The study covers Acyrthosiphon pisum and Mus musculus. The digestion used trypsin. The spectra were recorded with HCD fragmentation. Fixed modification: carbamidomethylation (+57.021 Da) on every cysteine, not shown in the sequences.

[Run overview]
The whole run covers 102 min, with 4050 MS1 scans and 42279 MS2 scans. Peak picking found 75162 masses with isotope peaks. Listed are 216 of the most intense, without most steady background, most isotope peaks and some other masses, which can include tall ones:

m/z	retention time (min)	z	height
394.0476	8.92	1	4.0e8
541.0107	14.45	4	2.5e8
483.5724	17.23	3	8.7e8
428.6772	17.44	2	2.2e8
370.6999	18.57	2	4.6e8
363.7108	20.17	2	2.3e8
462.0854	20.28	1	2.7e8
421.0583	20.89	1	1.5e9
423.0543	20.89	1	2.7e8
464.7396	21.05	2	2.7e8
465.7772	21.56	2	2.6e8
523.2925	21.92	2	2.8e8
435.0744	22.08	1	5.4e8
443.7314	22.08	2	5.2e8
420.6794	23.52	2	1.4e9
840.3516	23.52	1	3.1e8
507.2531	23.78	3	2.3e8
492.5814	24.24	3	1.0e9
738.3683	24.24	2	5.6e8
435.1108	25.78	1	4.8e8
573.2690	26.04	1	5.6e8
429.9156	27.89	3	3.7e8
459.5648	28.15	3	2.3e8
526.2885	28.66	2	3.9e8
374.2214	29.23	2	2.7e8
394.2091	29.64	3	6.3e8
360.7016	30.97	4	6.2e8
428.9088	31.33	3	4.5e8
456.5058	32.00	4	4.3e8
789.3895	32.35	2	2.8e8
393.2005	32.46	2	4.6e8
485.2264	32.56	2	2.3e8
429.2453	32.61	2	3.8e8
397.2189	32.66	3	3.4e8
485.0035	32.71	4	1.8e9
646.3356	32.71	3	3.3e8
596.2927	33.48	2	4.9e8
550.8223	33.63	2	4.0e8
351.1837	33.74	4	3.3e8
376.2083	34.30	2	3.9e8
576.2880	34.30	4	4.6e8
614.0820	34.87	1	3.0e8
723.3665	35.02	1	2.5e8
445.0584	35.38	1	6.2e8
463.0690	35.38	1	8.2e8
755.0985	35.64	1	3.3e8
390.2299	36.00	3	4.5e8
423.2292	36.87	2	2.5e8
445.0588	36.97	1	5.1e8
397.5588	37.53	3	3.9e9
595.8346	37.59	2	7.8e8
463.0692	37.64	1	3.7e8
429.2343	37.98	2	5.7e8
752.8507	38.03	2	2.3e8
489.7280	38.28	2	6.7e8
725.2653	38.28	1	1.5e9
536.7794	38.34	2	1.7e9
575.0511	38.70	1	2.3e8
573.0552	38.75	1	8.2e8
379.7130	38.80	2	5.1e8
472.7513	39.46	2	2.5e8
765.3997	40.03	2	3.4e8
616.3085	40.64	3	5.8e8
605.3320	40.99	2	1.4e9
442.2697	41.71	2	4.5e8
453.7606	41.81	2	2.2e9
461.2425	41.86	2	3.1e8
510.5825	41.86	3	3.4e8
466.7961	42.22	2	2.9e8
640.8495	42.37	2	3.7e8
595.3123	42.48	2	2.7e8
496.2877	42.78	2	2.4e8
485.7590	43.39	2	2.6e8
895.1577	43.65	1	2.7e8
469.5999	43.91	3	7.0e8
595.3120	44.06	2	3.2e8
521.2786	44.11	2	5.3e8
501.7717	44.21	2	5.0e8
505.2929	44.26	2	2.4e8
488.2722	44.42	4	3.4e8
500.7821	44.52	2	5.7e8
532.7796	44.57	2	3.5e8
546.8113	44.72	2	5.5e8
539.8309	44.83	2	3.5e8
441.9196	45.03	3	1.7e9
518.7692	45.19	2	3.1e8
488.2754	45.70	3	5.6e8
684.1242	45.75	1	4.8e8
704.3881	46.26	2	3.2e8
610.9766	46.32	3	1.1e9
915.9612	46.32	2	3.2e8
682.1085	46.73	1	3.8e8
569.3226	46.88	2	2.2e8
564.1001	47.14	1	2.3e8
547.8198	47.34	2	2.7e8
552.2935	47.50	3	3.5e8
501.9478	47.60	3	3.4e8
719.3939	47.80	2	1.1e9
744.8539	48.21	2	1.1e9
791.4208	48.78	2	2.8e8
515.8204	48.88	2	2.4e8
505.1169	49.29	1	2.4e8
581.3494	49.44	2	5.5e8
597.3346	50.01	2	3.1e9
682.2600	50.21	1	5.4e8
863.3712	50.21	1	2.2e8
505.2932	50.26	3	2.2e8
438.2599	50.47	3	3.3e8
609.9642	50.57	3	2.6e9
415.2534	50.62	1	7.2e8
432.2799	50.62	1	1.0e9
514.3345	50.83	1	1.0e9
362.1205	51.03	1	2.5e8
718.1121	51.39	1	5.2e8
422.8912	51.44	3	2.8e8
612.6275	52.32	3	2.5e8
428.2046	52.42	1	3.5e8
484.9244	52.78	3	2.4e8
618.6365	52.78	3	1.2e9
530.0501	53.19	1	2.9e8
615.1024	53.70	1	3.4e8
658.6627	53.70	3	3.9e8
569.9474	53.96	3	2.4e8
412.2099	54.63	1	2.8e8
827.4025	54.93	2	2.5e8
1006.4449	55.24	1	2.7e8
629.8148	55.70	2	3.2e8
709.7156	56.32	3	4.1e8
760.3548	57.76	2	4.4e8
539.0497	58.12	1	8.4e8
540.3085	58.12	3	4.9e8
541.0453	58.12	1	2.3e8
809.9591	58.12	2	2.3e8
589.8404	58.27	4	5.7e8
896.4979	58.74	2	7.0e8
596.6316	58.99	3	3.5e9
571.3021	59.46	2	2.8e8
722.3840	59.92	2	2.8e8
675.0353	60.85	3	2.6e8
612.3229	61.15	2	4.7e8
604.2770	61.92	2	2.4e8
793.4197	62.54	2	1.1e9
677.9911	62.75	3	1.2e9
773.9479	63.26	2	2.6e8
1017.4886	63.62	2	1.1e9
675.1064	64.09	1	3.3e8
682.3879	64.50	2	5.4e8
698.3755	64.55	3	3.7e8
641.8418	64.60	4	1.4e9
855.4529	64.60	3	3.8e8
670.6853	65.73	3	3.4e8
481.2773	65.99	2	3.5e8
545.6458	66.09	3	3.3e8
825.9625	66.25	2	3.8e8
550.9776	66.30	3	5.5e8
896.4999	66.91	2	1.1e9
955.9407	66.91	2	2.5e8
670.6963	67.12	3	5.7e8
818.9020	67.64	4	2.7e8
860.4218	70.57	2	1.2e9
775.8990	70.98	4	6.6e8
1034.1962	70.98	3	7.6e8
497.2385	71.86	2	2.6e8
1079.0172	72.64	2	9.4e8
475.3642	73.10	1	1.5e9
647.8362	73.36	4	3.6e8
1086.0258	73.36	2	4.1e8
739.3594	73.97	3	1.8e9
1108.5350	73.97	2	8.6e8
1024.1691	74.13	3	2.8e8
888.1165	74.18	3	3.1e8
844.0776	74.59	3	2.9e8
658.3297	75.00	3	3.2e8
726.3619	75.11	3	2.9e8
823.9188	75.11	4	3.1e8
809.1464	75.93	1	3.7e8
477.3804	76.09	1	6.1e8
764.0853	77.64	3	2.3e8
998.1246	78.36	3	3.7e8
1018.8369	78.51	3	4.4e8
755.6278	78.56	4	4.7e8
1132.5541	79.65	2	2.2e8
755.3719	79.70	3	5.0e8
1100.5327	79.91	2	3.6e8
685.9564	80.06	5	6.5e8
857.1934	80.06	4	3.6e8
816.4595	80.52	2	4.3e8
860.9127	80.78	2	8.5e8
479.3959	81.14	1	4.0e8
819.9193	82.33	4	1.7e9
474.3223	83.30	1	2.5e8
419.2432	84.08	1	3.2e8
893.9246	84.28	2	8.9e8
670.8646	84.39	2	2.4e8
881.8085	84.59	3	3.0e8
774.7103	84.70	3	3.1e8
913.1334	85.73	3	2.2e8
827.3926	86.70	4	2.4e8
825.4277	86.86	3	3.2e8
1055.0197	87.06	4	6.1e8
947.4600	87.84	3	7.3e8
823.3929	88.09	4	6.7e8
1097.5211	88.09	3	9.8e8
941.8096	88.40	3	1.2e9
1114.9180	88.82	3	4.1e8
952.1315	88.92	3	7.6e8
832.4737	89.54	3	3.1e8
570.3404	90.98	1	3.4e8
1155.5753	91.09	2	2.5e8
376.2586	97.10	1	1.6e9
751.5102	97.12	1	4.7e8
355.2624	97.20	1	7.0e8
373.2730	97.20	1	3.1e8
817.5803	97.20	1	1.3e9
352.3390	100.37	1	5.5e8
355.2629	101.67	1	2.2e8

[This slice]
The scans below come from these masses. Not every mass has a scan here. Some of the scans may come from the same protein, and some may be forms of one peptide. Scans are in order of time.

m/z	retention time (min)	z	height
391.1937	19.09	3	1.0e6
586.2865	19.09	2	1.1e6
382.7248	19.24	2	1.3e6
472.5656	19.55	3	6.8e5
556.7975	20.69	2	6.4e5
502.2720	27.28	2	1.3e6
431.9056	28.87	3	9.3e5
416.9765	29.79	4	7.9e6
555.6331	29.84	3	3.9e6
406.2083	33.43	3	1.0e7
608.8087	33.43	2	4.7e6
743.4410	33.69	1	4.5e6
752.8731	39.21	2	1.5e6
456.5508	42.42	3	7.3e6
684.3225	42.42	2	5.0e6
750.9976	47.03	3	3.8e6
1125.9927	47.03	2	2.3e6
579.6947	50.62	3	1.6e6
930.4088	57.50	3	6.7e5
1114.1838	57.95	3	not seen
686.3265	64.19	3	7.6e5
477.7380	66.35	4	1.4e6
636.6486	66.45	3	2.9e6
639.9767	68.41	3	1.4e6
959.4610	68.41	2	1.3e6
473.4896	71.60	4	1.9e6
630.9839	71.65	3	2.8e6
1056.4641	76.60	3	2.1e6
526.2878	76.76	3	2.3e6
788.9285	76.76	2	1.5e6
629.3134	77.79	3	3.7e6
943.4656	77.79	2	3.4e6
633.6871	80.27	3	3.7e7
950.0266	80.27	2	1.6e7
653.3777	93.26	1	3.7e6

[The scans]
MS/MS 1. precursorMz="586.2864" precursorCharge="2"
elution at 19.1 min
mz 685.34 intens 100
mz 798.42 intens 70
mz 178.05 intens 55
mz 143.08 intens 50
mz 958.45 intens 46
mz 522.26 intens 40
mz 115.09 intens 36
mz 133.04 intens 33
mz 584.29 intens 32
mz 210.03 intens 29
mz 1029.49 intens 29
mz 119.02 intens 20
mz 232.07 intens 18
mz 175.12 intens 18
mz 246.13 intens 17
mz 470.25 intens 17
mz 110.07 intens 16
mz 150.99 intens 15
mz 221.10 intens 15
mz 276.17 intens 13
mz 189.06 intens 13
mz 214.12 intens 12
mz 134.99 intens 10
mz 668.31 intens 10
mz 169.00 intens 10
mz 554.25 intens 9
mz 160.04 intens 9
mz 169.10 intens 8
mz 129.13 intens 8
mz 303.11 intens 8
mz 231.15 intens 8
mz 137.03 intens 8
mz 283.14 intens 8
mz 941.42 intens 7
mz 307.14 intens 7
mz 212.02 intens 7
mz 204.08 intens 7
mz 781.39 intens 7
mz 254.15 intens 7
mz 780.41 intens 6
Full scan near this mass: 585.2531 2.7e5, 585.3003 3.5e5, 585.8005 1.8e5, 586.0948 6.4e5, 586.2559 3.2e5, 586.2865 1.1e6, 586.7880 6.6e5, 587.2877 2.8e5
Proposed peptides:
1) AAACLTNGHTR	99%
Protein: Ceramide synthase 4 (Cers4, Q9D6J1)
Fragment ions:
y6 685.34
y7 798.42
b2 143.08
y8 958.45
a2 115.09
immonium C(cam) 133.04
y5 584.29
y9 1029.49
internal AC 232.07
y1 175.12
y4 470.25
immonium H 110.07
y2 276.17
b3 214.12
y6-NH3 668.31
internal AAC 303.11
y8-NH3 941.42
internal AC-CO 204.08
y7-NH3 781.39
y7-H2O 780.41

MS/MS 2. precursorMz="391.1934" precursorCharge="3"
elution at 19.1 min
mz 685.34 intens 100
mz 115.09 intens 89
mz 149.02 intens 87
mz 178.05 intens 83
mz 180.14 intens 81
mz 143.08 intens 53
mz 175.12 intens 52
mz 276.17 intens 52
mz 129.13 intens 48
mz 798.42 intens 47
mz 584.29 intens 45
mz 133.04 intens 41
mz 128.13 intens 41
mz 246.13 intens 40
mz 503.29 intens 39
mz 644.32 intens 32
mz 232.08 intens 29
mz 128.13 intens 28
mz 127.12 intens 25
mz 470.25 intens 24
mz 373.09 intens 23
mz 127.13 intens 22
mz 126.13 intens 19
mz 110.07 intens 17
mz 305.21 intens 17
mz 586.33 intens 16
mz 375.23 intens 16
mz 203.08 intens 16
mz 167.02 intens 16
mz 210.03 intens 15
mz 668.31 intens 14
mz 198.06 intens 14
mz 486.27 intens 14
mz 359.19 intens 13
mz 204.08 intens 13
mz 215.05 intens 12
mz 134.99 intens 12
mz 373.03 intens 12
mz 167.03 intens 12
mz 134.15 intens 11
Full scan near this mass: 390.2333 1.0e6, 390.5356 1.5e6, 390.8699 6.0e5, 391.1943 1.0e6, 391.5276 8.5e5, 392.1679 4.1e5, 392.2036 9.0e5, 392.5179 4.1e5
Same neutral mass as scan 1, at another charge and at about the same time. Shared peaks include that scan's b2, y1, y2, y4, y5, y6 and y7.
Proposed peptides:
1) AAACLTNGHTR	99%
Protein: Ceramide synthase 4 (Cers4, Q9D6J1)
Fragment ions:
y6 685.34
a2 115.09
b2 143.08
y1 175.12
y2 276.17
y7 798.42
y5 584.29
immonium C(cam) 133.04
y4 470.25
immonium H 110.07
y6-NH3 668.31

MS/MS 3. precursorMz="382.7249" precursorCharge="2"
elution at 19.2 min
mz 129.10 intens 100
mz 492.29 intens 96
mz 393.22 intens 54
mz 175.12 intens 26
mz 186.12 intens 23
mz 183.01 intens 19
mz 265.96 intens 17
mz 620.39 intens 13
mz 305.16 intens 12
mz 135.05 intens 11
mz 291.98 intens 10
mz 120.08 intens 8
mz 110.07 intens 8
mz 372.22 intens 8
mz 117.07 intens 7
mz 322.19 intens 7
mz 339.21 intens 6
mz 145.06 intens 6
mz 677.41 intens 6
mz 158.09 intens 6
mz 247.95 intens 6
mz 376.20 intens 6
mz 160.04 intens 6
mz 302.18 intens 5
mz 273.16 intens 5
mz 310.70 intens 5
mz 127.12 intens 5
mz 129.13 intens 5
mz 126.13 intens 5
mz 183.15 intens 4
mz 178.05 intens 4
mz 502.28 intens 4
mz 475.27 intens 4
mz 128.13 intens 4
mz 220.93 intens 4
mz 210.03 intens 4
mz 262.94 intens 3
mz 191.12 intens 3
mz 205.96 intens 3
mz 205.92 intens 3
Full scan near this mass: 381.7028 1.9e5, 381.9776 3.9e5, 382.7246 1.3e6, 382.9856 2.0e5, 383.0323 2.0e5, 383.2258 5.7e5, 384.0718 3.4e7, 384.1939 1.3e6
Proposed peptides:
1) SGKVAFR	99%
Protein: Fascin (Fscn1, Q61553)
Fragment ions:
y4 492.29
y3 393.22
y1 175.12
internal GK 186.12
y5 620.39
y2-NH3 305.16
immonium F 120.08
b4 372.22
a2 117.07
y2 322.19
y6^2 339.21
b2 145.06
y6 677.41
y1-NH3 158.09
y3-NH3 376.20
y5-NH3^2 302.18
b3 273.16
y5^2 310.70
y4-NH3 475.27

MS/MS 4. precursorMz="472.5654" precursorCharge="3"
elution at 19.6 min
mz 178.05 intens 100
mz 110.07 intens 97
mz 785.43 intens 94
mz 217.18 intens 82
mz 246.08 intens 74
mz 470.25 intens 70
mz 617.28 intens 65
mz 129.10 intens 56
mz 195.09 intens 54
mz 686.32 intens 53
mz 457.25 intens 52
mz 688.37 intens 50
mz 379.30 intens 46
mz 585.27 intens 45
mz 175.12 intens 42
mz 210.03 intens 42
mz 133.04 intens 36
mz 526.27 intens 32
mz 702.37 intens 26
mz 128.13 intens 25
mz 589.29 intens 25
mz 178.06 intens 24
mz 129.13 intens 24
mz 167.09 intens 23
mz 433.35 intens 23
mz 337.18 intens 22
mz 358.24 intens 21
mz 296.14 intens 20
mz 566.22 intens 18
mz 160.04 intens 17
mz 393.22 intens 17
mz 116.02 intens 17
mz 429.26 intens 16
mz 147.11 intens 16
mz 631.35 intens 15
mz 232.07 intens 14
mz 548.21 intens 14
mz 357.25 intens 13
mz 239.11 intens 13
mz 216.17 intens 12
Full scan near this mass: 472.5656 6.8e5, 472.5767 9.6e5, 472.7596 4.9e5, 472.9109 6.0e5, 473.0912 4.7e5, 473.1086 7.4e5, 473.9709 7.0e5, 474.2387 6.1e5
Proposed peptides:
1) SRAAACLTN(+0.98)GHTR	99%
Protein: Ceramide synthase 4 (Cers4, Q9D6J1)
Fragment ions:
immonium H 110.07
y4 470.25
b6 617.28
y6 686.32
b5 457.25
y5 585.27
y1 175.12
immonium C(cam) 133.04
a6 589.29
internal GHT 296.14
a5 429.26

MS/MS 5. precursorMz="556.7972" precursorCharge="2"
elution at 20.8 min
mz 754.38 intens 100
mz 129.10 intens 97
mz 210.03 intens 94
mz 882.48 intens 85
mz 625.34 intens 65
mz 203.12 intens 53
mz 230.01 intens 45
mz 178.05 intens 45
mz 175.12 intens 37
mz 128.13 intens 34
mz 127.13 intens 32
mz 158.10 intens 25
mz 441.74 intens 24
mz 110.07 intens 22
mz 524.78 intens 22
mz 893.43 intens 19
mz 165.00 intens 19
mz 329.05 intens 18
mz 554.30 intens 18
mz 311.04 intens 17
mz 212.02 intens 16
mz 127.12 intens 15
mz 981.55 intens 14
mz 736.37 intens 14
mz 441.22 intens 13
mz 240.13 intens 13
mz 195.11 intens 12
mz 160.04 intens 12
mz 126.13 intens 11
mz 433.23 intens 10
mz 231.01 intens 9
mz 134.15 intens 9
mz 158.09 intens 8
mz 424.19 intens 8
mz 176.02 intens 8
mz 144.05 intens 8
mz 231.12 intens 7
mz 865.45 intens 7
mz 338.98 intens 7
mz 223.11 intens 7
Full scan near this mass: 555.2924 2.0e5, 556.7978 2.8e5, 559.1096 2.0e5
Proposed peptides:
1) MVKEALHER	99%
Protein: Glycerol-3-phosphate dehydrogenase, mitochondrial (Gpd2, Q64521)
Fragment ions:
y6 754.38
y7 882.48
y5 625.34
a2 203.12
y1 175.12
y7^2 441.74
immonium H 110.07
y4 554.30
y8 981.55
y6-H2O 736.37
y3 441.22
y7-NH3^2 433.23
y1-NH3 158.09
y3-NH3 424.19
b2 231.12
y7-NH3 865.45

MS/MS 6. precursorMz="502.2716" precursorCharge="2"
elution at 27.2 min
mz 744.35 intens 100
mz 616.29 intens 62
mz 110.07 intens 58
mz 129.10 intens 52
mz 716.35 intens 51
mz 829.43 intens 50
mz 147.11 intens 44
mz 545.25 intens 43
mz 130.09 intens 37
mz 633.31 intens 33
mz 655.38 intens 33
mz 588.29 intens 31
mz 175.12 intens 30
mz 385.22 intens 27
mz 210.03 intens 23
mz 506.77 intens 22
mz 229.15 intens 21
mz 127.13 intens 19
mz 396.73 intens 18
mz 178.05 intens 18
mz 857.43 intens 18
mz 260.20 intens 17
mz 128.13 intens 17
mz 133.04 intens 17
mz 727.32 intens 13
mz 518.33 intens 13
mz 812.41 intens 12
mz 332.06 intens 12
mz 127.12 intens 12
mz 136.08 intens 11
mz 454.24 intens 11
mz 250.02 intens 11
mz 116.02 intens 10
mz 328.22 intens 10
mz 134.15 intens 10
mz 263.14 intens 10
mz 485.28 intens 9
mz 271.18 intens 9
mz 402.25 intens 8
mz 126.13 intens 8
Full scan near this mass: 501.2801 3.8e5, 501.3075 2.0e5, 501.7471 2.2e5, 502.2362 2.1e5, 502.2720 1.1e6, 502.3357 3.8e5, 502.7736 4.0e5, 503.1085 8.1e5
Proposed peptides:
1) RLDCAQLK	99%
Protein: 2',3'-cyclic-nucleotide 3'-phosphodiesterase (Cnp, P16330)
Fragment ions:
b6 744.35
b5 616.29
y1-H2O 129.10
a6 716.35
a7 829.43
y1 147.11
b4 545.25
y1-NH3 130.09
a5 588.29
b3 385.22
b7 857.43
y2 260.20
immonium C(cam) 133.04
b6-NH3 727.32

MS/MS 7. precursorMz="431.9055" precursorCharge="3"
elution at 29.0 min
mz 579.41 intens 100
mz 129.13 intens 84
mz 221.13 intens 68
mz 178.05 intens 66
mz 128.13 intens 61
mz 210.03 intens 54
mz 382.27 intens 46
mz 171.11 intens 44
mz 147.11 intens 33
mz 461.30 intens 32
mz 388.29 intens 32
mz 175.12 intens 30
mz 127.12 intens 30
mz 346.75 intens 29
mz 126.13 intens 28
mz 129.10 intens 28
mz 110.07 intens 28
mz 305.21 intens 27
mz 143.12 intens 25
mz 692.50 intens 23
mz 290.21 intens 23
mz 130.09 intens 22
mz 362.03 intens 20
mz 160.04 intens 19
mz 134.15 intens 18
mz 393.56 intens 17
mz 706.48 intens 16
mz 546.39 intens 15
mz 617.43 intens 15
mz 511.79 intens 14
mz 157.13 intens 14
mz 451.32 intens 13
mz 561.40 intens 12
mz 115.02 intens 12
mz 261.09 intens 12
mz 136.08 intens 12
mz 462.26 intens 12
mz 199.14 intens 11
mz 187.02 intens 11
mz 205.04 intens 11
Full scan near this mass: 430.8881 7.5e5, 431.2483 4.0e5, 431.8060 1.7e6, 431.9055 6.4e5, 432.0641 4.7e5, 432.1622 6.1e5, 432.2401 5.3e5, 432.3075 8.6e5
Proposed peptides:
1) DRVGGRTYTIR	90%
Protein: Amine oxidase [flavin-containing] B (Maob, Q8BW75)
Fragment ions:
y1 175.12
y10^3 393.56
y9^2 511.79
immonium Y 136.08
y8^2 462.26

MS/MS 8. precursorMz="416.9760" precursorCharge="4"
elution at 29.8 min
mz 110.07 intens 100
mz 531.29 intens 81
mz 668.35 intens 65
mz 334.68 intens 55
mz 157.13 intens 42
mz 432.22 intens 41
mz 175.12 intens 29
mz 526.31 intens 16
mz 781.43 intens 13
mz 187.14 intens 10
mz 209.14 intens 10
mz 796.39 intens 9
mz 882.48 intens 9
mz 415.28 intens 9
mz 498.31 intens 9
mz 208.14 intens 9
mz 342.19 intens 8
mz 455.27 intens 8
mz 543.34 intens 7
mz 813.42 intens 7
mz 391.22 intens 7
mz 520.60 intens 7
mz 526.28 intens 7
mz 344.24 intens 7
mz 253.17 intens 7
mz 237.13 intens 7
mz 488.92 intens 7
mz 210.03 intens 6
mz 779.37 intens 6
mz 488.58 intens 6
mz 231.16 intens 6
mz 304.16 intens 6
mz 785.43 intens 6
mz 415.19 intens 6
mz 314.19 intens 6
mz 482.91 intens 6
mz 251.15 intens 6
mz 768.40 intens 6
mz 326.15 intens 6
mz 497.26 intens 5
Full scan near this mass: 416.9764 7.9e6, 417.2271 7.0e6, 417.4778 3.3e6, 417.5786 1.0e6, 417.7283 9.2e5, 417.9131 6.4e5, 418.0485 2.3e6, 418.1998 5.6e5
Proposed peptides:
1) AIRGQQETLHVQER	99%
Protein: Mitochondrial adenyl nucleotide antiporter SLC25A23 (Slc25a23, Q6GQS1)
Fragment ions:
immonium H 110.07
y4 531.29
y5 668.35
y5^2 334.68
a2 157.13
y3 432.22
y1 175.12
b5 526.31
y6 781.43
internal HV-CO 209.14
y7 882.48
a5 498.31
internal RGQ 342.19
internal IRGQ 455.27
y6^2 391.22
internal HV 237.13
y2 304.16
y3-NH3 415.19
internal LH 251.15
y8-H2O^2 497.26

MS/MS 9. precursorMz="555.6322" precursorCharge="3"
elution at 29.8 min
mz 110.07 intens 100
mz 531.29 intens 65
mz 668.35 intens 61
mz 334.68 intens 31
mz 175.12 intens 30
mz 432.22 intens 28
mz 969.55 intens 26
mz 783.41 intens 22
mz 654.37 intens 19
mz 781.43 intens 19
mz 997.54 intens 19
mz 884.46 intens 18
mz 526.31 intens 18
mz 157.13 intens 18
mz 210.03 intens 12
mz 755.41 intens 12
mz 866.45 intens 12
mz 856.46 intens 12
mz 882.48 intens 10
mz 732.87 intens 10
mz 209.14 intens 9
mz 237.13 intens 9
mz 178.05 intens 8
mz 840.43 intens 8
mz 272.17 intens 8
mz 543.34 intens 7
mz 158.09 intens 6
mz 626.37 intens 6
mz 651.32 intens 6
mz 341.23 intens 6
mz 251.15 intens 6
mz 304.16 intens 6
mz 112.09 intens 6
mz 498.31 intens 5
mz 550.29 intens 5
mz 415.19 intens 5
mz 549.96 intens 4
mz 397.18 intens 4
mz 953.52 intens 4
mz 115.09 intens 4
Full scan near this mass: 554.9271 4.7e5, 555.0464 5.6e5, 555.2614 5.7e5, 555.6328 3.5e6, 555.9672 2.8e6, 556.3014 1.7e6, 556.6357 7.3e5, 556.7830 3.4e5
Same neutral mass as scan 8, at another charge and at about the same time. Shared peaks include scan 8's y1, y2, y3, y4, y5, y5^2, y6 and y7.
Proposed peptides:
1) AIRGQQETLHVQER	99%
Protein: Mitochondrial adenyl nucleotide antiporter SLC25A23 (Slc25a23, Q6GQS1)
Fragment ions:
immonium H 110.07
y4 531.29
y5 668.35
y5^2 334.68
y1 175.12
y3 432.22
a9 969.55
b7 783.41
b6 654.37
y6 781.43
b9 997.54
b8 884.46
b5 526.31
a2 157.13
a7 755.41
b8-H2O 866.45
a8 856.46
y7 882.48
internal HV-CO 209.14
internal HV 237.13
y1-NH3 158.09
a6 626.37
y5-NH3 651.32
b3 341.23
internal LH 251.15
y2 304.16
immonium R-NH3 112.09
a5 498.31
p-NH3^3 isotope 550.29
y3-NH3 415.19
p-NH3^3 549.96

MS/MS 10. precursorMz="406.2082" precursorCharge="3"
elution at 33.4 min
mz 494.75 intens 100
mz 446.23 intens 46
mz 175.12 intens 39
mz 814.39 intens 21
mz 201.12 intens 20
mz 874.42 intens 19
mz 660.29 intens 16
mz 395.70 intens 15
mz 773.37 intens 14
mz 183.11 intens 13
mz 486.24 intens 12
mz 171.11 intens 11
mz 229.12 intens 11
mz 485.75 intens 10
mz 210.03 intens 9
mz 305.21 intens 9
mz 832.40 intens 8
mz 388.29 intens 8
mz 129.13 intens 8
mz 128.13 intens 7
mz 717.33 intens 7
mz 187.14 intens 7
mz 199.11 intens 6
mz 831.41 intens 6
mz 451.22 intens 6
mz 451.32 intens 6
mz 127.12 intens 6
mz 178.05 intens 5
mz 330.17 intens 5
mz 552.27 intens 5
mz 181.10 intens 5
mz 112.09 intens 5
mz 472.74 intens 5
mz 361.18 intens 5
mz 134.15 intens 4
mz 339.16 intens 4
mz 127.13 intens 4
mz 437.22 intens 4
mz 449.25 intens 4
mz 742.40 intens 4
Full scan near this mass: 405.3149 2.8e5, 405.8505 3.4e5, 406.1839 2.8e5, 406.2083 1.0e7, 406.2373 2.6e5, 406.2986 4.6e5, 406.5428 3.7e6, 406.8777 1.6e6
Proposed peptides:
1) IDPTLCRADR	99%
Protein: Eukaryotic translation initiation factor 2 subunit 3, X-linked (Eif2s3x, Q9Z0N1) (or a close relative)
Fragment ions:
y8^2 494.75
y7^2 446.23
y1 175.12
a2 201.12
y7-NH3 874.42
y5-NH3 660.29
y6^2 395.70
y6-NH3 773.37
y8-NH3^2 486.24
internal PT-CO 171.11
b2 229.12
y8-H2O^2 485.75
internal PT 199.11
y8^3 330.17
y9^2 552.27
y3^2 181.10
immonium R-NH3 112.09
y3 361.18
y5^2 339.16
y7-H2O^2 437.22

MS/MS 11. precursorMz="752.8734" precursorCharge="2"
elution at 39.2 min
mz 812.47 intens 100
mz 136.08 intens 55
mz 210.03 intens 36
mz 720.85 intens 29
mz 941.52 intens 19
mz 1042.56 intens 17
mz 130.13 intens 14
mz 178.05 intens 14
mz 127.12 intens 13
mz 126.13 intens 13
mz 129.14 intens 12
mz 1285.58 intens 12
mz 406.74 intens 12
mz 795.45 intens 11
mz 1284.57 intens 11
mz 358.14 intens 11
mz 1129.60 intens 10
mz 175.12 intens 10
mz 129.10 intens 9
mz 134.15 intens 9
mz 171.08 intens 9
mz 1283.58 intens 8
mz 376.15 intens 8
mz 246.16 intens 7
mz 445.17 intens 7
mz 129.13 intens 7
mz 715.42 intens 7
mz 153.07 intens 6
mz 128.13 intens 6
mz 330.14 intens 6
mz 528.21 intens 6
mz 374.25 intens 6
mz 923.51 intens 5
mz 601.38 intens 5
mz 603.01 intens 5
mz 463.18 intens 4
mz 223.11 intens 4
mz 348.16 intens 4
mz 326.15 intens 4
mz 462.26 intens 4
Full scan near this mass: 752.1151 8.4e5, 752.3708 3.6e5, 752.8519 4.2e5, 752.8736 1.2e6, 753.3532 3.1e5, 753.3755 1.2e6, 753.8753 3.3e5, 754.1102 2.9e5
Proposed peptides:
1) (-17.03)-QTYSTEPNNLKAR	99%
Protein: Large ribosomal subunit protein eL28 (Rpl28, P41105)
Fragment ions:
y7 812.47
immonium Y 136.08
y8 941.52
y9 1042.56
y7^2 406.74
y7-NH3 795.45
b3-H2O 358.14
y10 1129.60
y1 175.12
b3 376.15
y2 246.16
b4-H2O 445.17
y6 715.42
y3 374.25
y8-H2O 923.51
y5 601.38
b4 463.18
a3 348.16
internal PNN 326.15
y8-H2O^2 462.26

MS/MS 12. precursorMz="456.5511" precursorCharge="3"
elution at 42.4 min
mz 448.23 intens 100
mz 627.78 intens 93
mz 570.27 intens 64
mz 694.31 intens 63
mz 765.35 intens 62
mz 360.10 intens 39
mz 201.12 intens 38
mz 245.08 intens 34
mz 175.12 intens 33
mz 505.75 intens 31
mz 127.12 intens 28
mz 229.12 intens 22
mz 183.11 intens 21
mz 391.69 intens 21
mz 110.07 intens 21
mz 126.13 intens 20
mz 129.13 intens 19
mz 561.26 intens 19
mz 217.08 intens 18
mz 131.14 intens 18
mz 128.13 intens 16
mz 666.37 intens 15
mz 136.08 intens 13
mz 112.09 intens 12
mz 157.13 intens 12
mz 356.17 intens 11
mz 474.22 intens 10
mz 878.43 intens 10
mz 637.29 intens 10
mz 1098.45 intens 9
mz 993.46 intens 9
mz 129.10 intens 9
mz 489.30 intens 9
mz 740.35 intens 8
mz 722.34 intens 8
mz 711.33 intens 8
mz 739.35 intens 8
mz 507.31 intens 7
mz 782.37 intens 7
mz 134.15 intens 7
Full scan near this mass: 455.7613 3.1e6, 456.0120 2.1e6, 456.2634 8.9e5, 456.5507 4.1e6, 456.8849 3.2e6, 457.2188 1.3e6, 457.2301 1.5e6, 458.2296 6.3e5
Proposed peptides:
1) LDEDLAGYCRR	99%
Protein: 2',3'-cyclic-nucleotide 3'-phosphodiesterase (Cnp, P16330)
Fragment ions:
y7^2 448.23
y10^2 627.78
y9^2 570.27
y5-NH3 694.31
y6-NH3 765.35
internal DED 360.10
a2 201.12
internal DE 245.08
y1 175.12
y8^2 505.75
b2 229.12
y6^2 391.69
y9-H2O^2 561.26
internal DE-CO 217.08
immonium Y 136.08
immonium R-NH3 112.09
y5^2 356.17
y3-NH3 474.22
y7-NH3 878.43
y4-NH3 637.29
y8-NH3 993.46
y5 711.33
y6 782.37

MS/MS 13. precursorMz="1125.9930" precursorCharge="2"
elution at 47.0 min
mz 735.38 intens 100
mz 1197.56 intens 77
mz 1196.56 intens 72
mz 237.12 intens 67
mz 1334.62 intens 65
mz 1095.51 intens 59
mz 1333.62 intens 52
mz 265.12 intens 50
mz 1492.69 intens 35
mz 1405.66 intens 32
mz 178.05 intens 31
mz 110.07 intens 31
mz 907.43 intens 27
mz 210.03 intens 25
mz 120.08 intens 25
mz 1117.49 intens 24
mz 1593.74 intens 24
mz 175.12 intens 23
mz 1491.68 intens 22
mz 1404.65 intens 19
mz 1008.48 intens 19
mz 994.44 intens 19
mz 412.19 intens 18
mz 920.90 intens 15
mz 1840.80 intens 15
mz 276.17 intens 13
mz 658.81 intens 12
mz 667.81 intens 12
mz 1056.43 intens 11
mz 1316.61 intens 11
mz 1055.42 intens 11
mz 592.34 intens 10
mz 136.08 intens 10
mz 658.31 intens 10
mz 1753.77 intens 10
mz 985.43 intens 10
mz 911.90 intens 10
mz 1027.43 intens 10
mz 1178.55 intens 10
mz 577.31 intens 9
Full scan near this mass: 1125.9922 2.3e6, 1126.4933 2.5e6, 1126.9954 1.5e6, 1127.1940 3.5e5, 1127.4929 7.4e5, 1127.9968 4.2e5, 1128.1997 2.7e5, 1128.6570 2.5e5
Proposed peptides:
1) TYFSCTSAHTSTGDGTAMVTR	99%
Protein: Succinate dehydrogenase [ubiquinone] flavoprotein subunit, mitochondrial (Sdha, Q8K2B3)
Fragment ions:
y7 735.38
y12 isotope 1197.56
y12 1196.56
a2 237.12
y13 isotope 1334.62
y11 1095.51
y13 1333.62
b2 265.12
y15 isotope 1492.69
y14 isotope 1405.66
immonium H 110.07
y9 907.43
immonium F 120.08
p-NH3^2 1117.49
y1 175.12
y15 1491.68
y14 1404.65
y10 1008.48
b3 412.19
y2 276.17
y13-H2O^2 isotope 658.81
b9 isotope 1056.43
b9 1055.42
immonium Y 136.08
y13-H2O^2 658.31
y19-NH3^2 985.43
a9 1027.43
y12-H2O 1178.55
y5 577.31

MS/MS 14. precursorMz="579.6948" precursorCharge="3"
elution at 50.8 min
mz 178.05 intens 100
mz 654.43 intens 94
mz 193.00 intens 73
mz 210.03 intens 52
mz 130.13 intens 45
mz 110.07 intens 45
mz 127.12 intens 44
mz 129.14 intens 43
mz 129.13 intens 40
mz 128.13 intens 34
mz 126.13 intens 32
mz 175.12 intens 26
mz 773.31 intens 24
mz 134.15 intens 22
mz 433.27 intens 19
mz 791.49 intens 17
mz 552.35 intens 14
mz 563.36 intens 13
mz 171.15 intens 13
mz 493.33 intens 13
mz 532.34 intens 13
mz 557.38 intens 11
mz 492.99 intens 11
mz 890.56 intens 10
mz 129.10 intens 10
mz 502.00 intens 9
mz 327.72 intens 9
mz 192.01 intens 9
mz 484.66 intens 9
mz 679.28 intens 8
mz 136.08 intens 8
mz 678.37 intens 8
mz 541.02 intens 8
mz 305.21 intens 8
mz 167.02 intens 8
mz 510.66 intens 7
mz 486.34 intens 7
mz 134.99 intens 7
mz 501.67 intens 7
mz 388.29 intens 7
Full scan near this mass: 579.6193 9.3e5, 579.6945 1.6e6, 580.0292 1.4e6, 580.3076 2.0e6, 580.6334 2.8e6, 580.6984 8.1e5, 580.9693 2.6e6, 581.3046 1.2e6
Proposed peptides: not identified

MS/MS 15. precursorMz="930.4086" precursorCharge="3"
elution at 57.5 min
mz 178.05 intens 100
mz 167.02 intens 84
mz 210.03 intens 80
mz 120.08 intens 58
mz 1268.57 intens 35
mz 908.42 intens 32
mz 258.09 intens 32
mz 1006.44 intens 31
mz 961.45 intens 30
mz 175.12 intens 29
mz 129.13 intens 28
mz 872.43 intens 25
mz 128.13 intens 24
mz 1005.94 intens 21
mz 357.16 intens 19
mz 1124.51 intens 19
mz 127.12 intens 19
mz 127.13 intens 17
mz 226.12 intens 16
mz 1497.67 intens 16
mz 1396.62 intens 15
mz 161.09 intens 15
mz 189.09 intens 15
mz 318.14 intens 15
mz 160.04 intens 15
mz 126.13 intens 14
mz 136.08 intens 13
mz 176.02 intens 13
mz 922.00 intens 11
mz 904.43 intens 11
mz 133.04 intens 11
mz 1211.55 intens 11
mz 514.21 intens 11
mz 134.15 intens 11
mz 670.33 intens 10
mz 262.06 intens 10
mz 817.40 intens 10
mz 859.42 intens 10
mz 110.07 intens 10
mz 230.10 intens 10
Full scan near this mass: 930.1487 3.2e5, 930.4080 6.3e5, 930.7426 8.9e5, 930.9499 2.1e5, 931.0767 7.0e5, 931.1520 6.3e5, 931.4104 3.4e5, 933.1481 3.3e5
Proposed peptides: not identified

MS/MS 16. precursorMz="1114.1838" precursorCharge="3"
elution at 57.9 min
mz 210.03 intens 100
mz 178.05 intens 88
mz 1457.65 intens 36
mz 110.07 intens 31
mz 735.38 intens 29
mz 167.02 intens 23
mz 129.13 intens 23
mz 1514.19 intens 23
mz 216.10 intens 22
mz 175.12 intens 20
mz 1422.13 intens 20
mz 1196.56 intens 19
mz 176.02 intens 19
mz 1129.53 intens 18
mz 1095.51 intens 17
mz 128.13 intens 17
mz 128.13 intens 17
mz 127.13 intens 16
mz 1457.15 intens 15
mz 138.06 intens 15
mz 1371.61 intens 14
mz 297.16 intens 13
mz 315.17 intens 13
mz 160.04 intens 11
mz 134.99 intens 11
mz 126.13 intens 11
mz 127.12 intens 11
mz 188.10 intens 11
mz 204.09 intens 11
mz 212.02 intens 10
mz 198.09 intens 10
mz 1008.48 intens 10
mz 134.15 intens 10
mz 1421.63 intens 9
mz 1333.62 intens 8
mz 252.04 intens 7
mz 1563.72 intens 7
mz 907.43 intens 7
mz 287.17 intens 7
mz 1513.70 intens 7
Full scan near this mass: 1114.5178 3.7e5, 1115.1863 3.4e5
Against scan 13, this peptide measures about 1089.56 Da heavier. Recurring here: that scan's y1, y7, y9, y10, y11, y12 and y13.
Proposed peptides:
1) NTVIATGGYGRTYFSCTSAHTSTGDGTAMVTR	90%
Protein: Succinate dehydrogenase [ubiquinone] flavoprotein subunit, mitochondrial (Sdha, Q8K2B3)
Fragment ions:
y28^2 isotope 1457.65
immonium H 110.07
y7 735.38
y29^2 isotope 1514.19
b2 216.10
y1 175.12
y27^2 isotope 1422.13
y12 1196.56
y11 1095.51
y28^2 1457.15
b3-H2O 297.16
b3 315.17
a2 188.10
b2-H2O 198.09
y10 1008.48
y27^2 1421.63
y13 1333.62
y9 907.43
a3 287.17
y29^2 1513.70

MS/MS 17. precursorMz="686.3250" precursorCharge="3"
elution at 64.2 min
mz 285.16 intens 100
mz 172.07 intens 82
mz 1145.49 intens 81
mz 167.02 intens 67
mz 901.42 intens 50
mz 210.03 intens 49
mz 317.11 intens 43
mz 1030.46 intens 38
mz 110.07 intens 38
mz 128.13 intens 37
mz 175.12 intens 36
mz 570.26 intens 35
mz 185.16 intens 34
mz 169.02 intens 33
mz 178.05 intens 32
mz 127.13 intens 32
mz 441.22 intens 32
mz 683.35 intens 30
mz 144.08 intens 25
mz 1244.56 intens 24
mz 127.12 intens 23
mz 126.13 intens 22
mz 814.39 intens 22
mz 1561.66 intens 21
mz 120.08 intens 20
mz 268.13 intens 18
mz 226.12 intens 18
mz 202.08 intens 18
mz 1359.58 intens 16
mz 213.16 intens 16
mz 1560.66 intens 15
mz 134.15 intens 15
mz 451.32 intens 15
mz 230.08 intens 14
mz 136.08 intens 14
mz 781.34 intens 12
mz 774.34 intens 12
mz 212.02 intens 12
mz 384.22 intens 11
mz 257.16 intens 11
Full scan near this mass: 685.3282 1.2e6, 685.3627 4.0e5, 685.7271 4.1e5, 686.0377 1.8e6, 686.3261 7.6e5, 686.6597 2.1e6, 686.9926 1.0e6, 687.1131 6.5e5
Proposed peptides:
1) NGLVISNDVDESMIEHER	99%
Protein: Copper-transporting ATPase 1 (Atp7a, Q64430)
Fragment ions:
b3 285.16
b2 172.07
y9 1145.49
y7 901.42
internal SND 317.11
y8 1030.46
immonium H 110.07
y1 175.12
y4 570.26
internal LV-CO 185.16
y3 441.22
y5 683.35
a2 144.08
y10 1244.56
y6 814.39
y13 isotope 1561.66
b3-NH3 268.13
internal SN 202.08
y11 1359.58
internal LV 213.16
y13 1560.66
internal ND 230.08
b4 384.22
a3 257.16

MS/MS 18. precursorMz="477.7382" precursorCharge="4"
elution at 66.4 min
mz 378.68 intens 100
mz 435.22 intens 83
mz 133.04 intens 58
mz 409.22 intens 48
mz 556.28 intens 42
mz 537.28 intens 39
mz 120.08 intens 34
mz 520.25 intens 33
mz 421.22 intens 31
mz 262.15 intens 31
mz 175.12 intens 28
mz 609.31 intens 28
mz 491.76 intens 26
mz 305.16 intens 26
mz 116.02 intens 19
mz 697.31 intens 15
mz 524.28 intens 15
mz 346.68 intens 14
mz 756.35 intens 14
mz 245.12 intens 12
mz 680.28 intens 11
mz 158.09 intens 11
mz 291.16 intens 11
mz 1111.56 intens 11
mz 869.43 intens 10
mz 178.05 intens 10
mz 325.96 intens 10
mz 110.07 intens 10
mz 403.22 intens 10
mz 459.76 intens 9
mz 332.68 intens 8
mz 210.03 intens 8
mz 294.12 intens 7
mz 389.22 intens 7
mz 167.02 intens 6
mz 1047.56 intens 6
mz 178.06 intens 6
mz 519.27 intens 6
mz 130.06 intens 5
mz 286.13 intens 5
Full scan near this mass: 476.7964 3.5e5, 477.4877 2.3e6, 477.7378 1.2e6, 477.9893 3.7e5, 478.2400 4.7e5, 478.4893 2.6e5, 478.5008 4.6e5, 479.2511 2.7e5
Proposed peptides:
1) SDRLHM(+15.99)LLEVCQFSR at M+1	99%
Protein: Spectrin beta chain, erythrocytic (Sptb, P15508)
Fragment ions:
b6^2 378.68
b7^2 435.22
immonium C(cam) 133.04
y3 409.22
b9^2 556.28
y4 537.28
immonium F 120.08
y4-NH3 520.25
y2 262.15
y1 175.12
b5 609.31
b8^2 491.76
b5^2 305.16
y5 697.31
b6 756.35
y2-NH3 245.12
y5-NH3 680.28
y1-NH3 158.09
b9 1111.56
b7 869.43
immonium H 110.07
b9-CH4SO 1047.56
y4-H2O 519.27

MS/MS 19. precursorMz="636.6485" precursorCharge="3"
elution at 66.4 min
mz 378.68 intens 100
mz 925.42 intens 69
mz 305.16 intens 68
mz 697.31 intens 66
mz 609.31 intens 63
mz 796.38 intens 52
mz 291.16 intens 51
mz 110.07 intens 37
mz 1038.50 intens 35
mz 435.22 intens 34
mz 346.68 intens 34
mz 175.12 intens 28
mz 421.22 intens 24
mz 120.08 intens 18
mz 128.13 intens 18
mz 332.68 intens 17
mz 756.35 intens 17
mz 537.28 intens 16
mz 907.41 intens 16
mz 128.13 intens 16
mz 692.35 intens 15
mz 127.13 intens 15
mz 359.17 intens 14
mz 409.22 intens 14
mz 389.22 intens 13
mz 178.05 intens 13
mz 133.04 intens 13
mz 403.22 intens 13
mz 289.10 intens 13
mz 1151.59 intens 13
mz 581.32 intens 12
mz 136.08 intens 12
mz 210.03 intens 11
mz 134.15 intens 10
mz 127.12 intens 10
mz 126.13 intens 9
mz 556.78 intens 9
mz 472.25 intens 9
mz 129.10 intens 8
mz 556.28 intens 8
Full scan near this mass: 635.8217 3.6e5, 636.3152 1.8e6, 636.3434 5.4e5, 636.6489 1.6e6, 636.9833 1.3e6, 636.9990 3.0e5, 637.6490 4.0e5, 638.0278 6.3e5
Proposed peptides:
1) SDRLHM(+15.99)LLEVCQFSR at M+1	99%
Protein: Spectrin beta chain, erythrocytic (Sptb, P15508)
Fragment ions:
b6^2 378.68
y7 925.42
b5^2 305.16
y5 697.31
b5 609.31
y6 796.38
immonium H 110.07
y8 1038.50
b7^2 435.22
y1 175.12
immonium F 120.08
b6 756.35
y4 537.28
y7-H2O 907.41
b6-CH4SO 692.35
b3 359.17
y3 409.22
immonium C(cam) 133.04
internal CQ 289.10
y9 1151.59
a5 581.32
b9^2 isotope 556.78
b4 472.25
b9^2 556.28

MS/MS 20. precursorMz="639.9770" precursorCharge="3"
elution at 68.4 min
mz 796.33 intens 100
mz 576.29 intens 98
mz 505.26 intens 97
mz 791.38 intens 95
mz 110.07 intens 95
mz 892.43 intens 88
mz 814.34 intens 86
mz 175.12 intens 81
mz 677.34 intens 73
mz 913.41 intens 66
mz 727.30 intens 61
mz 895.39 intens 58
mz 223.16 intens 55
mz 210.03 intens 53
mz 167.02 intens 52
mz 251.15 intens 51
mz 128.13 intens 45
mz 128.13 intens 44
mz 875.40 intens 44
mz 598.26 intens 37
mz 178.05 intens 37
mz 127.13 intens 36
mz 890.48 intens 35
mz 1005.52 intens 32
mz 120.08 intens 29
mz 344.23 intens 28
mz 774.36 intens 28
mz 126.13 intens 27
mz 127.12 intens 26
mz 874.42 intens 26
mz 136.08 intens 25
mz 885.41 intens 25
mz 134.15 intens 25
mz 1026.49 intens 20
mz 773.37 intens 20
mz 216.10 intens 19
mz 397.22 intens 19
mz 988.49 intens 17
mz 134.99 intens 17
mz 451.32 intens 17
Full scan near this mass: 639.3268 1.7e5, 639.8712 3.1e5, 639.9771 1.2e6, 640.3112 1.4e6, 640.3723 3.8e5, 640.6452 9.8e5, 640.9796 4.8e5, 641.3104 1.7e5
Proposed peptides:
1) HIEW(+31.99)ESVLTNTAGCLR	90%
Protein: Catenin delta-1 (Ctnnd1, P30999)
Fragment ions:
b6-H2O 796.33
y5 576.29
y4 505.26
y7 791.38
immonium H 110.07
y8 892.43
b6 814.34
y1 175.12
y6 677.34
b7 913.41
b5 727.30
b7-H2O 895.39
a2 223.16
b2 251.15
y8-NH3 875.40
b4 598.26
y9 1005.52
y7-NH3 774.36
y8-H2O 874.42
a7 885.41
b8 1026.49
y7-H2O 773.37
internal TN 216.10
y9-NH3 988.49

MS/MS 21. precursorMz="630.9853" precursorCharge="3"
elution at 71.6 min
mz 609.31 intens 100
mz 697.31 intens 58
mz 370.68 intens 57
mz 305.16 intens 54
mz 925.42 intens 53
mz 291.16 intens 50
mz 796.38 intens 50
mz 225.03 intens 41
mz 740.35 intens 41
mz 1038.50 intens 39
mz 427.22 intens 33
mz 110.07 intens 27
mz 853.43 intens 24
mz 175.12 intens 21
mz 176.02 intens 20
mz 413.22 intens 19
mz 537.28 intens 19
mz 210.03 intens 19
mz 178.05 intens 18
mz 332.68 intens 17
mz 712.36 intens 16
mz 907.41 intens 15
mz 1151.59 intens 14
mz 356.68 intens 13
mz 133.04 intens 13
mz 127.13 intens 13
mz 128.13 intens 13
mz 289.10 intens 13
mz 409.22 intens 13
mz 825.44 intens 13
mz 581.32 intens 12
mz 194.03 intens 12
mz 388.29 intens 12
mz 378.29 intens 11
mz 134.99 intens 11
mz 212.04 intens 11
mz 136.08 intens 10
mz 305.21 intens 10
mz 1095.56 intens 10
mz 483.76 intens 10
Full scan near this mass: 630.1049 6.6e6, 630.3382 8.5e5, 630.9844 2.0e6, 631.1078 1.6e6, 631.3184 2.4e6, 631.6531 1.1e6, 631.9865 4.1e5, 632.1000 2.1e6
Proposed peptides:
1) SDRLHMLLEVCQFSR	99%
Protein: Spectrin beta chain, erythrocytic (Sptb, P15508)
Fragment ions:
b5 609.31
y5 697.31
b6^2 370.68
b5^2 305.16
y7 925.42
y6 796.38
b6 740.35
y8 1038.50
b7^2 427.22
immonium H 110.07
b7 853.43
y1 175.12
y4 537.28
a6 712.36
y7-H2O 907.41
y9 1151.59
immonium C(cam) 133.04
internal CQ 289.10
y3 409.22
a7 825.44
a5 581.32
b9 1095.56
b8^2 483.76

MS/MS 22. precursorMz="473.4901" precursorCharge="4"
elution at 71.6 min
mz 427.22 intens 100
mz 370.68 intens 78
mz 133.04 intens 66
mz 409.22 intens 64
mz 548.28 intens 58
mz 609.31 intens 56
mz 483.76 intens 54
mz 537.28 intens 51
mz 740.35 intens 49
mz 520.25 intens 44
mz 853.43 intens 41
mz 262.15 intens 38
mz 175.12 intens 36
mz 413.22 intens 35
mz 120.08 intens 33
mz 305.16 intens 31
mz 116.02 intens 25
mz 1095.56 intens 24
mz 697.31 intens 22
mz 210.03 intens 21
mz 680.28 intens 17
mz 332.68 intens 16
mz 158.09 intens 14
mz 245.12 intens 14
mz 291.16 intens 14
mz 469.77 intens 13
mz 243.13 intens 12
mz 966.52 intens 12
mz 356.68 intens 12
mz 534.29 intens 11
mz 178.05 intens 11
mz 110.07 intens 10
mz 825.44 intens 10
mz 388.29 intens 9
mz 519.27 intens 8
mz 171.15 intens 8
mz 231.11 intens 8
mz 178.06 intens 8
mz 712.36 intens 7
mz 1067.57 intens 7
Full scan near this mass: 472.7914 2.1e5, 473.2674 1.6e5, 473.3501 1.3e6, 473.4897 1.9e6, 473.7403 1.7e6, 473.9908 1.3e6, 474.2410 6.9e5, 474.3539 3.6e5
The same neutral mass as scan 21, in a different charge state and at about the same time. Shared peaks include that scan's b7, b7^2, b8^2, b9, y1, y3, y4 and y5.
Proposed peptides:
1) SDRLHMLLEVCQFSR	99%
Protein: Spectrin beta chain, erythrocytic (Sptb, P15508)
Fragment ions:
b7^2 427.22
b6^2 370.68
immonium C(cam) 133.04
y3 409.22
b9^2 548.28
b5 609.31
b8^2 483.76
y4 537.28
b6 740.35
y4-NH3 520.25
b7 853.43
y2 262.15
y1 175.12
immonium F 120.08
b5^2 305.16
b9 1095.56
y5 697.31
y5-NH3 680.28
y1-NH3 158.09
y2-NH3 245.12
internal LE 243.13
b8 966.52
immonium H 110.07
a7 825.44
y4-H2O 519.27
a6 712.36
a9 1067.57

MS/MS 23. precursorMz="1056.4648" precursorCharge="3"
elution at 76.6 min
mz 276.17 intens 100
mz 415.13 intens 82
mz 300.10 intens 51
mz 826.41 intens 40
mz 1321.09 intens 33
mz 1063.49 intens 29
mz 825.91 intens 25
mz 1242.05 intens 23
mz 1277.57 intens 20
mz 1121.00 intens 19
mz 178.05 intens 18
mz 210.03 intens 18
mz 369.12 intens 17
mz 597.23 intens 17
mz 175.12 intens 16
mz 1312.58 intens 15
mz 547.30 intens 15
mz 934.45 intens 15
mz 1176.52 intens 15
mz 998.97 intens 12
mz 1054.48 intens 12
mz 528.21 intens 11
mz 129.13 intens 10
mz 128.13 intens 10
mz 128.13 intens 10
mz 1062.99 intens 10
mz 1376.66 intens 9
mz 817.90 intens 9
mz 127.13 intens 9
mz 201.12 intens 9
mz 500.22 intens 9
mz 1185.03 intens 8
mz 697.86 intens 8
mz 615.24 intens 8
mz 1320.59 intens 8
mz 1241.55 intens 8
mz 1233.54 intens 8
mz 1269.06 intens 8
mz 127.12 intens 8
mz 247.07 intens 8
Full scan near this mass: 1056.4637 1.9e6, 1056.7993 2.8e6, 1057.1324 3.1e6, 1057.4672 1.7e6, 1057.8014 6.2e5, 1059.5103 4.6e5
Proposed peptides:
1) (-17.03)-QGMDLSANQDEETDQETFQLEIDRDTR	90%
Protein: Fascin (Fscn1, Q61553)
Fragment ions:
y2 276.17
b4 415.13
b3 300.10
y13^2 isotope 826.41
y13^2 825.91
b6-H2O 597.23
y1 175.12
y4 547.30
y17-NH3^2 1054.48
b5 528.21
y17^2 1062.99
internal LS 201.12
a5 500.22
b6 615.24
y22^2 1320.59
y20^2 1241.55
internal MD 247.07

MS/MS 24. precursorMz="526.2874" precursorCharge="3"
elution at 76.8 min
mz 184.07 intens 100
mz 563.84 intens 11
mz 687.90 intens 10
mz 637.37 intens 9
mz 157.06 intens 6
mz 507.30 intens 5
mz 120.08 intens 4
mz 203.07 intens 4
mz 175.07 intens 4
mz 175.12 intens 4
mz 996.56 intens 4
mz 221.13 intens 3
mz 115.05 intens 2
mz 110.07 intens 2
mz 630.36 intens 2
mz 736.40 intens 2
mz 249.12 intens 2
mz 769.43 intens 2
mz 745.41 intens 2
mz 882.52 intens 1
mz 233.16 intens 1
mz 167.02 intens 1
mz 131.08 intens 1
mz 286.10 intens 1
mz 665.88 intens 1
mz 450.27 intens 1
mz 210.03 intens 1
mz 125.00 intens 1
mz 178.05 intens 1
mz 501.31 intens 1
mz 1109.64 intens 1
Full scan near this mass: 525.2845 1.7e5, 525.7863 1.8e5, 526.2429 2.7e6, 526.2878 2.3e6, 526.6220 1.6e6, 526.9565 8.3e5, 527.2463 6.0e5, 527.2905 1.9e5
Proposed peptides:
1) SDTFINLREVLNR	99%
Protein: Calpain-2 catalytic subunit (Capn2, O08529)
Fragment ions:
y9^2 563.84
y11^2 687.90
y10^2 637.37
y8^2 507.30
immonium F 120.08
b2 203.07
a2 175.07
y1 175.12
y8-NH3 996.56
y5 630.36
y12-H2O^2 736.40
y6-NH3 769.43
y12^2 745.41
y7-NH3 882.52
b3-H2O 286.10
y7^2 450.27
y4 501.31
y9-NH3 1109.64

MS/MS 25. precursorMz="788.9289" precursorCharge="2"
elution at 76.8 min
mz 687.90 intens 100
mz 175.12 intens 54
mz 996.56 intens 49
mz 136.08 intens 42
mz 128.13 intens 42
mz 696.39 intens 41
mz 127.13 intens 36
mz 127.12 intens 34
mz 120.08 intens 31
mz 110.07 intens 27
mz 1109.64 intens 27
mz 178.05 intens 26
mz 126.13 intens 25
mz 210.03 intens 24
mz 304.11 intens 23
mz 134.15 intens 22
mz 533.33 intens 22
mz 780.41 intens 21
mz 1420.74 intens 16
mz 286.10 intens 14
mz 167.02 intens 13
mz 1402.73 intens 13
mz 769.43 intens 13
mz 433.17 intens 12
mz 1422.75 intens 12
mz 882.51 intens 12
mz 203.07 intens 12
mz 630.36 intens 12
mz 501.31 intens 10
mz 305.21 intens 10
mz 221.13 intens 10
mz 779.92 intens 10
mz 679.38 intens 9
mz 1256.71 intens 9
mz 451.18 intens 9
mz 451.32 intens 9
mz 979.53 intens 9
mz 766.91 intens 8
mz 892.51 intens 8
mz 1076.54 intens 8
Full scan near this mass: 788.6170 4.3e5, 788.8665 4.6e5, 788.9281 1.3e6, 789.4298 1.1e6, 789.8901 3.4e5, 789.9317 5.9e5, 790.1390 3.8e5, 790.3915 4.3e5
The same neutral mass as scan 24, at another charge and at about the same time. Shared peaks include that scan's b2, y1, y4, y5 and y11^2.
Proposed peptides:
1) SDTFINLREVLNR	99%
Protein: Calpain-2 catalytic subunit (Capn2, O08529)
Fragment ions:
y11^2 687.90
y1 175.12
y8-NH3 996.56
immonium F 120.08
y9-NH3 1109.64
b3 304.11
p-NH3^2 780.41
b3-H2O 286.10
b12 1402.73
y6-NH3 769.43
b4-H2O 433.17
y7-NH3 882.51
b2 203.07
y5 630.36
y4 501.31
p-H2O^2 779.92
y11-NH3^2 679.38
y10-NH3 1256.71
b4 451.18
b9 1076.54

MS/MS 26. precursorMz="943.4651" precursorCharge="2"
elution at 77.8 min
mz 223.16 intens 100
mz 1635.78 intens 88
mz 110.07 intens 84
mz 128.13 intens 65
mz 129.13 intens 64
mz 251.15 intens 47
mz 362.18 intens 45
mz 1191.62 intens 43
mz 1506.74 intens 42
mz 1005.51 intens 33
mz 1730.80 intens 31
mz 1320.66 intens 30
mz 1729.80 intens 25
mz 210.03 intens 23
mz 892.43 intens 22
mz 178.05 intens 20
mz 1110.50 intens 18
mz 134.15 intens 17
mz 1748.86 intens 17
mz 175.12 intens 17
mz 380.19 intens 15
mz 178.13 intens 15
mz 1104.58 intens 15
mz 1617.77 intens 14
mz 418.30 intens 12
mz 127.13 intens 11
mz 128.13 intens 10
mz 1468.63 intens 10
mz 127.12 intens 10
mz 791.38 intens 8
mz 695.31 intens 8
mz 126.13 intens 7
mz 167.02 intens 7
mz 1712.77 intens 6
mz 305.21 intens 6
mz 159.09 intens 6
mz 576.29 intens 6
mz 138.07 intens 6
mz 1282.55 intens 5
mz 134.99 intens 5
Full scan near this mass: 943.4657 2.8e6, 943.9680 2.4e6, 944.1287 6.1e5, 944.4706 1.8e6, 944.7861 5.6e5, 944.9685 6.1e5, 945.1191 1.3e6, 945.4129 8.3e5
Relative to scan 20, this peptide measures about 31.99 Da lighter. Recurring here: that scan's b2, y1, y5, y7, y8 and y9. Shifted by that mass: that scan's b5 to 695.31.
Proposed peptides:
1) HIEWESVLTNTAGCLR	99%
Protein: Catenin delta-1 (Ctnnd1, P30999)
Fragment ions:
a2 223.16
y14 1635.78
immonium H 110.07
b2 251.15
b3-H2O 362.18
y11 1191.62
y13 1506.74
y9 1005.51
y12 1320.66
y8 892.43
y15 1748.86
y1 175.12
b3 380.19
y10 1104.58
y14-H2O 1617.77
y7 791.38
b5 695.31
immonium W 159.09
y5 576.29

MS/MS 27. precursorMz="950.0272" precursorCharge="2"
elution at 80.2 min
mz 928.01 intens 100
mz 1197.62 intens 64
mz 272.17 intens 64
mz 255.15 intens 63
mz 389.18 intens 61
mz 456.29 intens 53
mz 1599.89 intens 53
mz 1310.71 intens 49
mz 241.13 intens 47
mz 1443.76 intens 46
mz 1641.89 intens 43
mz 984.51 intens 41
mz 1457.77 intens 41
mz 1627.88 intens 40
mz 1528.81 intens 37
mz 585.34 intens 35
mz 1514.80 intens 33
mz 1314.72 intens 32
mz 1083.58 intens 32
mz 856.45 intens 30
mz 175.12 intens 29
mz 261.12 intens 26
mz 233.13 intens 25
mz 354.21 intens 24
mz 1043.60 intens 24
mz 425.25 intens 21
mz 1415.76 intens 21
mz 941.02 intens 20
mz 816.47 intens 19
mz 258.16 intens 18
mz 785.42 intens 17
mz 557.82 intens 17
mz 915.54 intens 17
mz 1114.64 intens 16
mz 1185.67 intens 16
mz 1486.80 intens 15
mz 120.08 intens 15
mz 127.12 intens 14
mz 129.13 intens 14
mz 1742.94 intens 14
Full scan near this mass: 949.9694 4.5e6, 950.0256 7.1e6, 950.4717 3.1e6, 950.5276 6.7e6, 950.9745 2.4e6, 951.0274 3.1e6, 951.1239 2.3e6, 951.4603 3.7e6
Proposed peptides:
1) TRLAFLNVQAAEEALPR	99%
Protein: Glycerol-3-phosphate dehydrogenase, mitochondrial (Gpd2, Q64521)
Fragment ions:
y11 1197.62
y2 272.17
y2-NH3 255.15
y4 456.29
a15 1599.89
y12 1310.71
b2-NH3 241.13
b13 1443.76
y15 1641.89
y9 984.51
y13 1457.77
b15 1627.88
y14 1528.81
y5 585.34
b14 1514.80
b12 1314.72
y10 1083.58
y8 856.45
y1 175.12
b3-NH3 354.21
b9 1043.60
b4-NH3 425.25
a13 1415.76
p-H2O^2 941.02
b7 816.47
b2 258.16
y7 785.42
b10^2 557.82
b8 915.54
b10 1114.64
b11 1185.67
a14 1486.80
immonium F 120.08

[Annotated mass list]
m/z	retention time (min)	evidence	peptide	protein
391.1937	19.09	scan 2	AAACLTNGHTR	Cers4
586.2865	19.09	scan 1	AAACLTNGHTR	Cers4
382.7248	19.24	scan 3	SGKVAFR	Fscn1
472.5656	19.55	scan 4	SRAAACLTN(+0.98)GHTR	Cers4
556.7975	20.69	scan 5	MVKEALHER	Gpd2
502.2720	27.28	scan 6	RLDCAQLK	Cnp
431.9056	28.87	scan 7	DRVGGRTYTIR	Maob
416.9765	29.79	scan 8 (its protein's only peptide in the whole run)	AIRGQQETLHVQER	Slc25a23 (rests on one peptide)
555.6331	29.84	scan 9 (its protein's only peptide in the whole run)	AIRGQQETLHVQER	Slc25a23 (rests on one peptide)
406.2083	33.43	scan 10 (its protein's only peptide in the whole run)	IDPTLCRADR	Eif2s3x (or a close relative) (rests on one peptide)
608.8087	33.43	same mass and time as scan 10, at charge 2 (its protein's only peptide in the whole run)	IDPTLCRADR	Eif2s3x (or a close relative) (rests on one peptide)
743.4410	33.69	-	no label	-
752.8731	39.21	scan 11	(-17.03)-QTYSTEPNNLKAR	Rpl28
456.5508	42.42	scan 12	LDEDLAGYCRR	Cnp
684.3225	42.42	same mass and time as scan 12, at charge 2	LDEDLAGYCRR	Cnp
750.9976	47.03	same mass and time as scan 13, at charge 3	TYFSCTSAHTSTGDGTAMVTR	Sdha
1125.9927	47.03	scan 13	TYFSCTSAHTSTGDGTAMVTR	Sdha
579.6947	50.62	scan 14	no label	-
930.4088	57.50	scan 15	no label	-
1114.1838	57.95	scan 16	NTVIATGGYGRTYFSCTSAHTSTGDGTAMVTR	Sdha
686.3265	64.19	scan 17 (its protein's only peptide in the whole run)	NGLVISNDVDESMIEHER	Atp7a (rests on one peptide)
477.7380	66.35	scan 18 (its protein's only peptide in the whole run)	SDRLHM(+15.99)LLEVCQFSR at M+1	Sptb (rests on one peptide)
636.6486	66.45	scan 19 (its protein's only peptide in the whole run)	SDRLHM(+15.99)LLEVCQFSR at M+1	Sptb (rests on one peptide)
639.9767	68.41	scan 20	HIEW(+31.99)ESVLTNTAGCLR	Ctnnd1
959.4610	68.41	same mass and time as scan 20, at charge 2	HIEW(+31.99)ESVLTNTAGCLR	Ctnnd1
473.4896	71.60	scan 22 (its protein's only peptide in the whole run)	SDRLHMLLEVCQFSR	Sptb (rests on one peptide)
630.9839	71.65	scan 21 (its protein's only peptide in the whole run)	SDRLHMLLEVCQFSR	Sptb (rests on one peptide)
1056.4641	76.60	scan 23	(-17.03)-QGMDLSANQDEETDQETFQLEIDRDTR	Fscn1
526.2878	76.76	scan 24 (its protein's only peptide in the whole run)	SDTFINLREVLNR	Capn2 (rests on one peptide)
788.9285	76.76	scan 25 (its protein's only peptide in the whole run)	SDTFINLREVLNR	Capn2 (rests on one peptide)
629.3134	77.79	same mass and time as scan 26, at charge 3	HIEWESVLTNTAGCLR	Ctnnd1
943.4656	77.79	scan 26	HIEWESVLTNTAGCLR	Ctnnd1
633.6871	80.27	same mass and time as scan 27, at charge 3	TRLAFLNVQAAEEALPR	Gpd2
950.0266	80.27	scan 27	TRLAFLNVQAAEEALPR	Gpd2
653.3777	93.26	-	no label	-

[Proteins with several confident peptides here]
- Scans 1, 2 and 4: 2 peptides of Ceramide synthase 4 (Cers4, Q9D6J1). These scans cover residues 379-391 of its 393 residues.
- Scans 3 and 23: 2 peptides of Fascin (Fscn1, Q61553). These scans cover residues 218-224 and 277-303 of its 493 residues.
- Scans 5 and 27: 2 peptides of Glycerol-3-phosphate dehydrogenase, mitochondrial (Gpd2, Q64521). These scans cover residues 136-144 and 556-572 of its 727 residues.
- Scans 6 and 12: 2 peptides of 2',3'-cyclic-nucleotide 3'-phosphodiesterase (Cnp, P16330). These scans cover residues 103-113 and 154-161 of its 420 residues.
- Scans 13 and 16: 2 peptides of Succinate dehydrogenase [ubiquinone] flavoprotein subunit, mitochondrial (Sdha, Q8K2B3). These scans cover residues 251-282 of its 664 residues.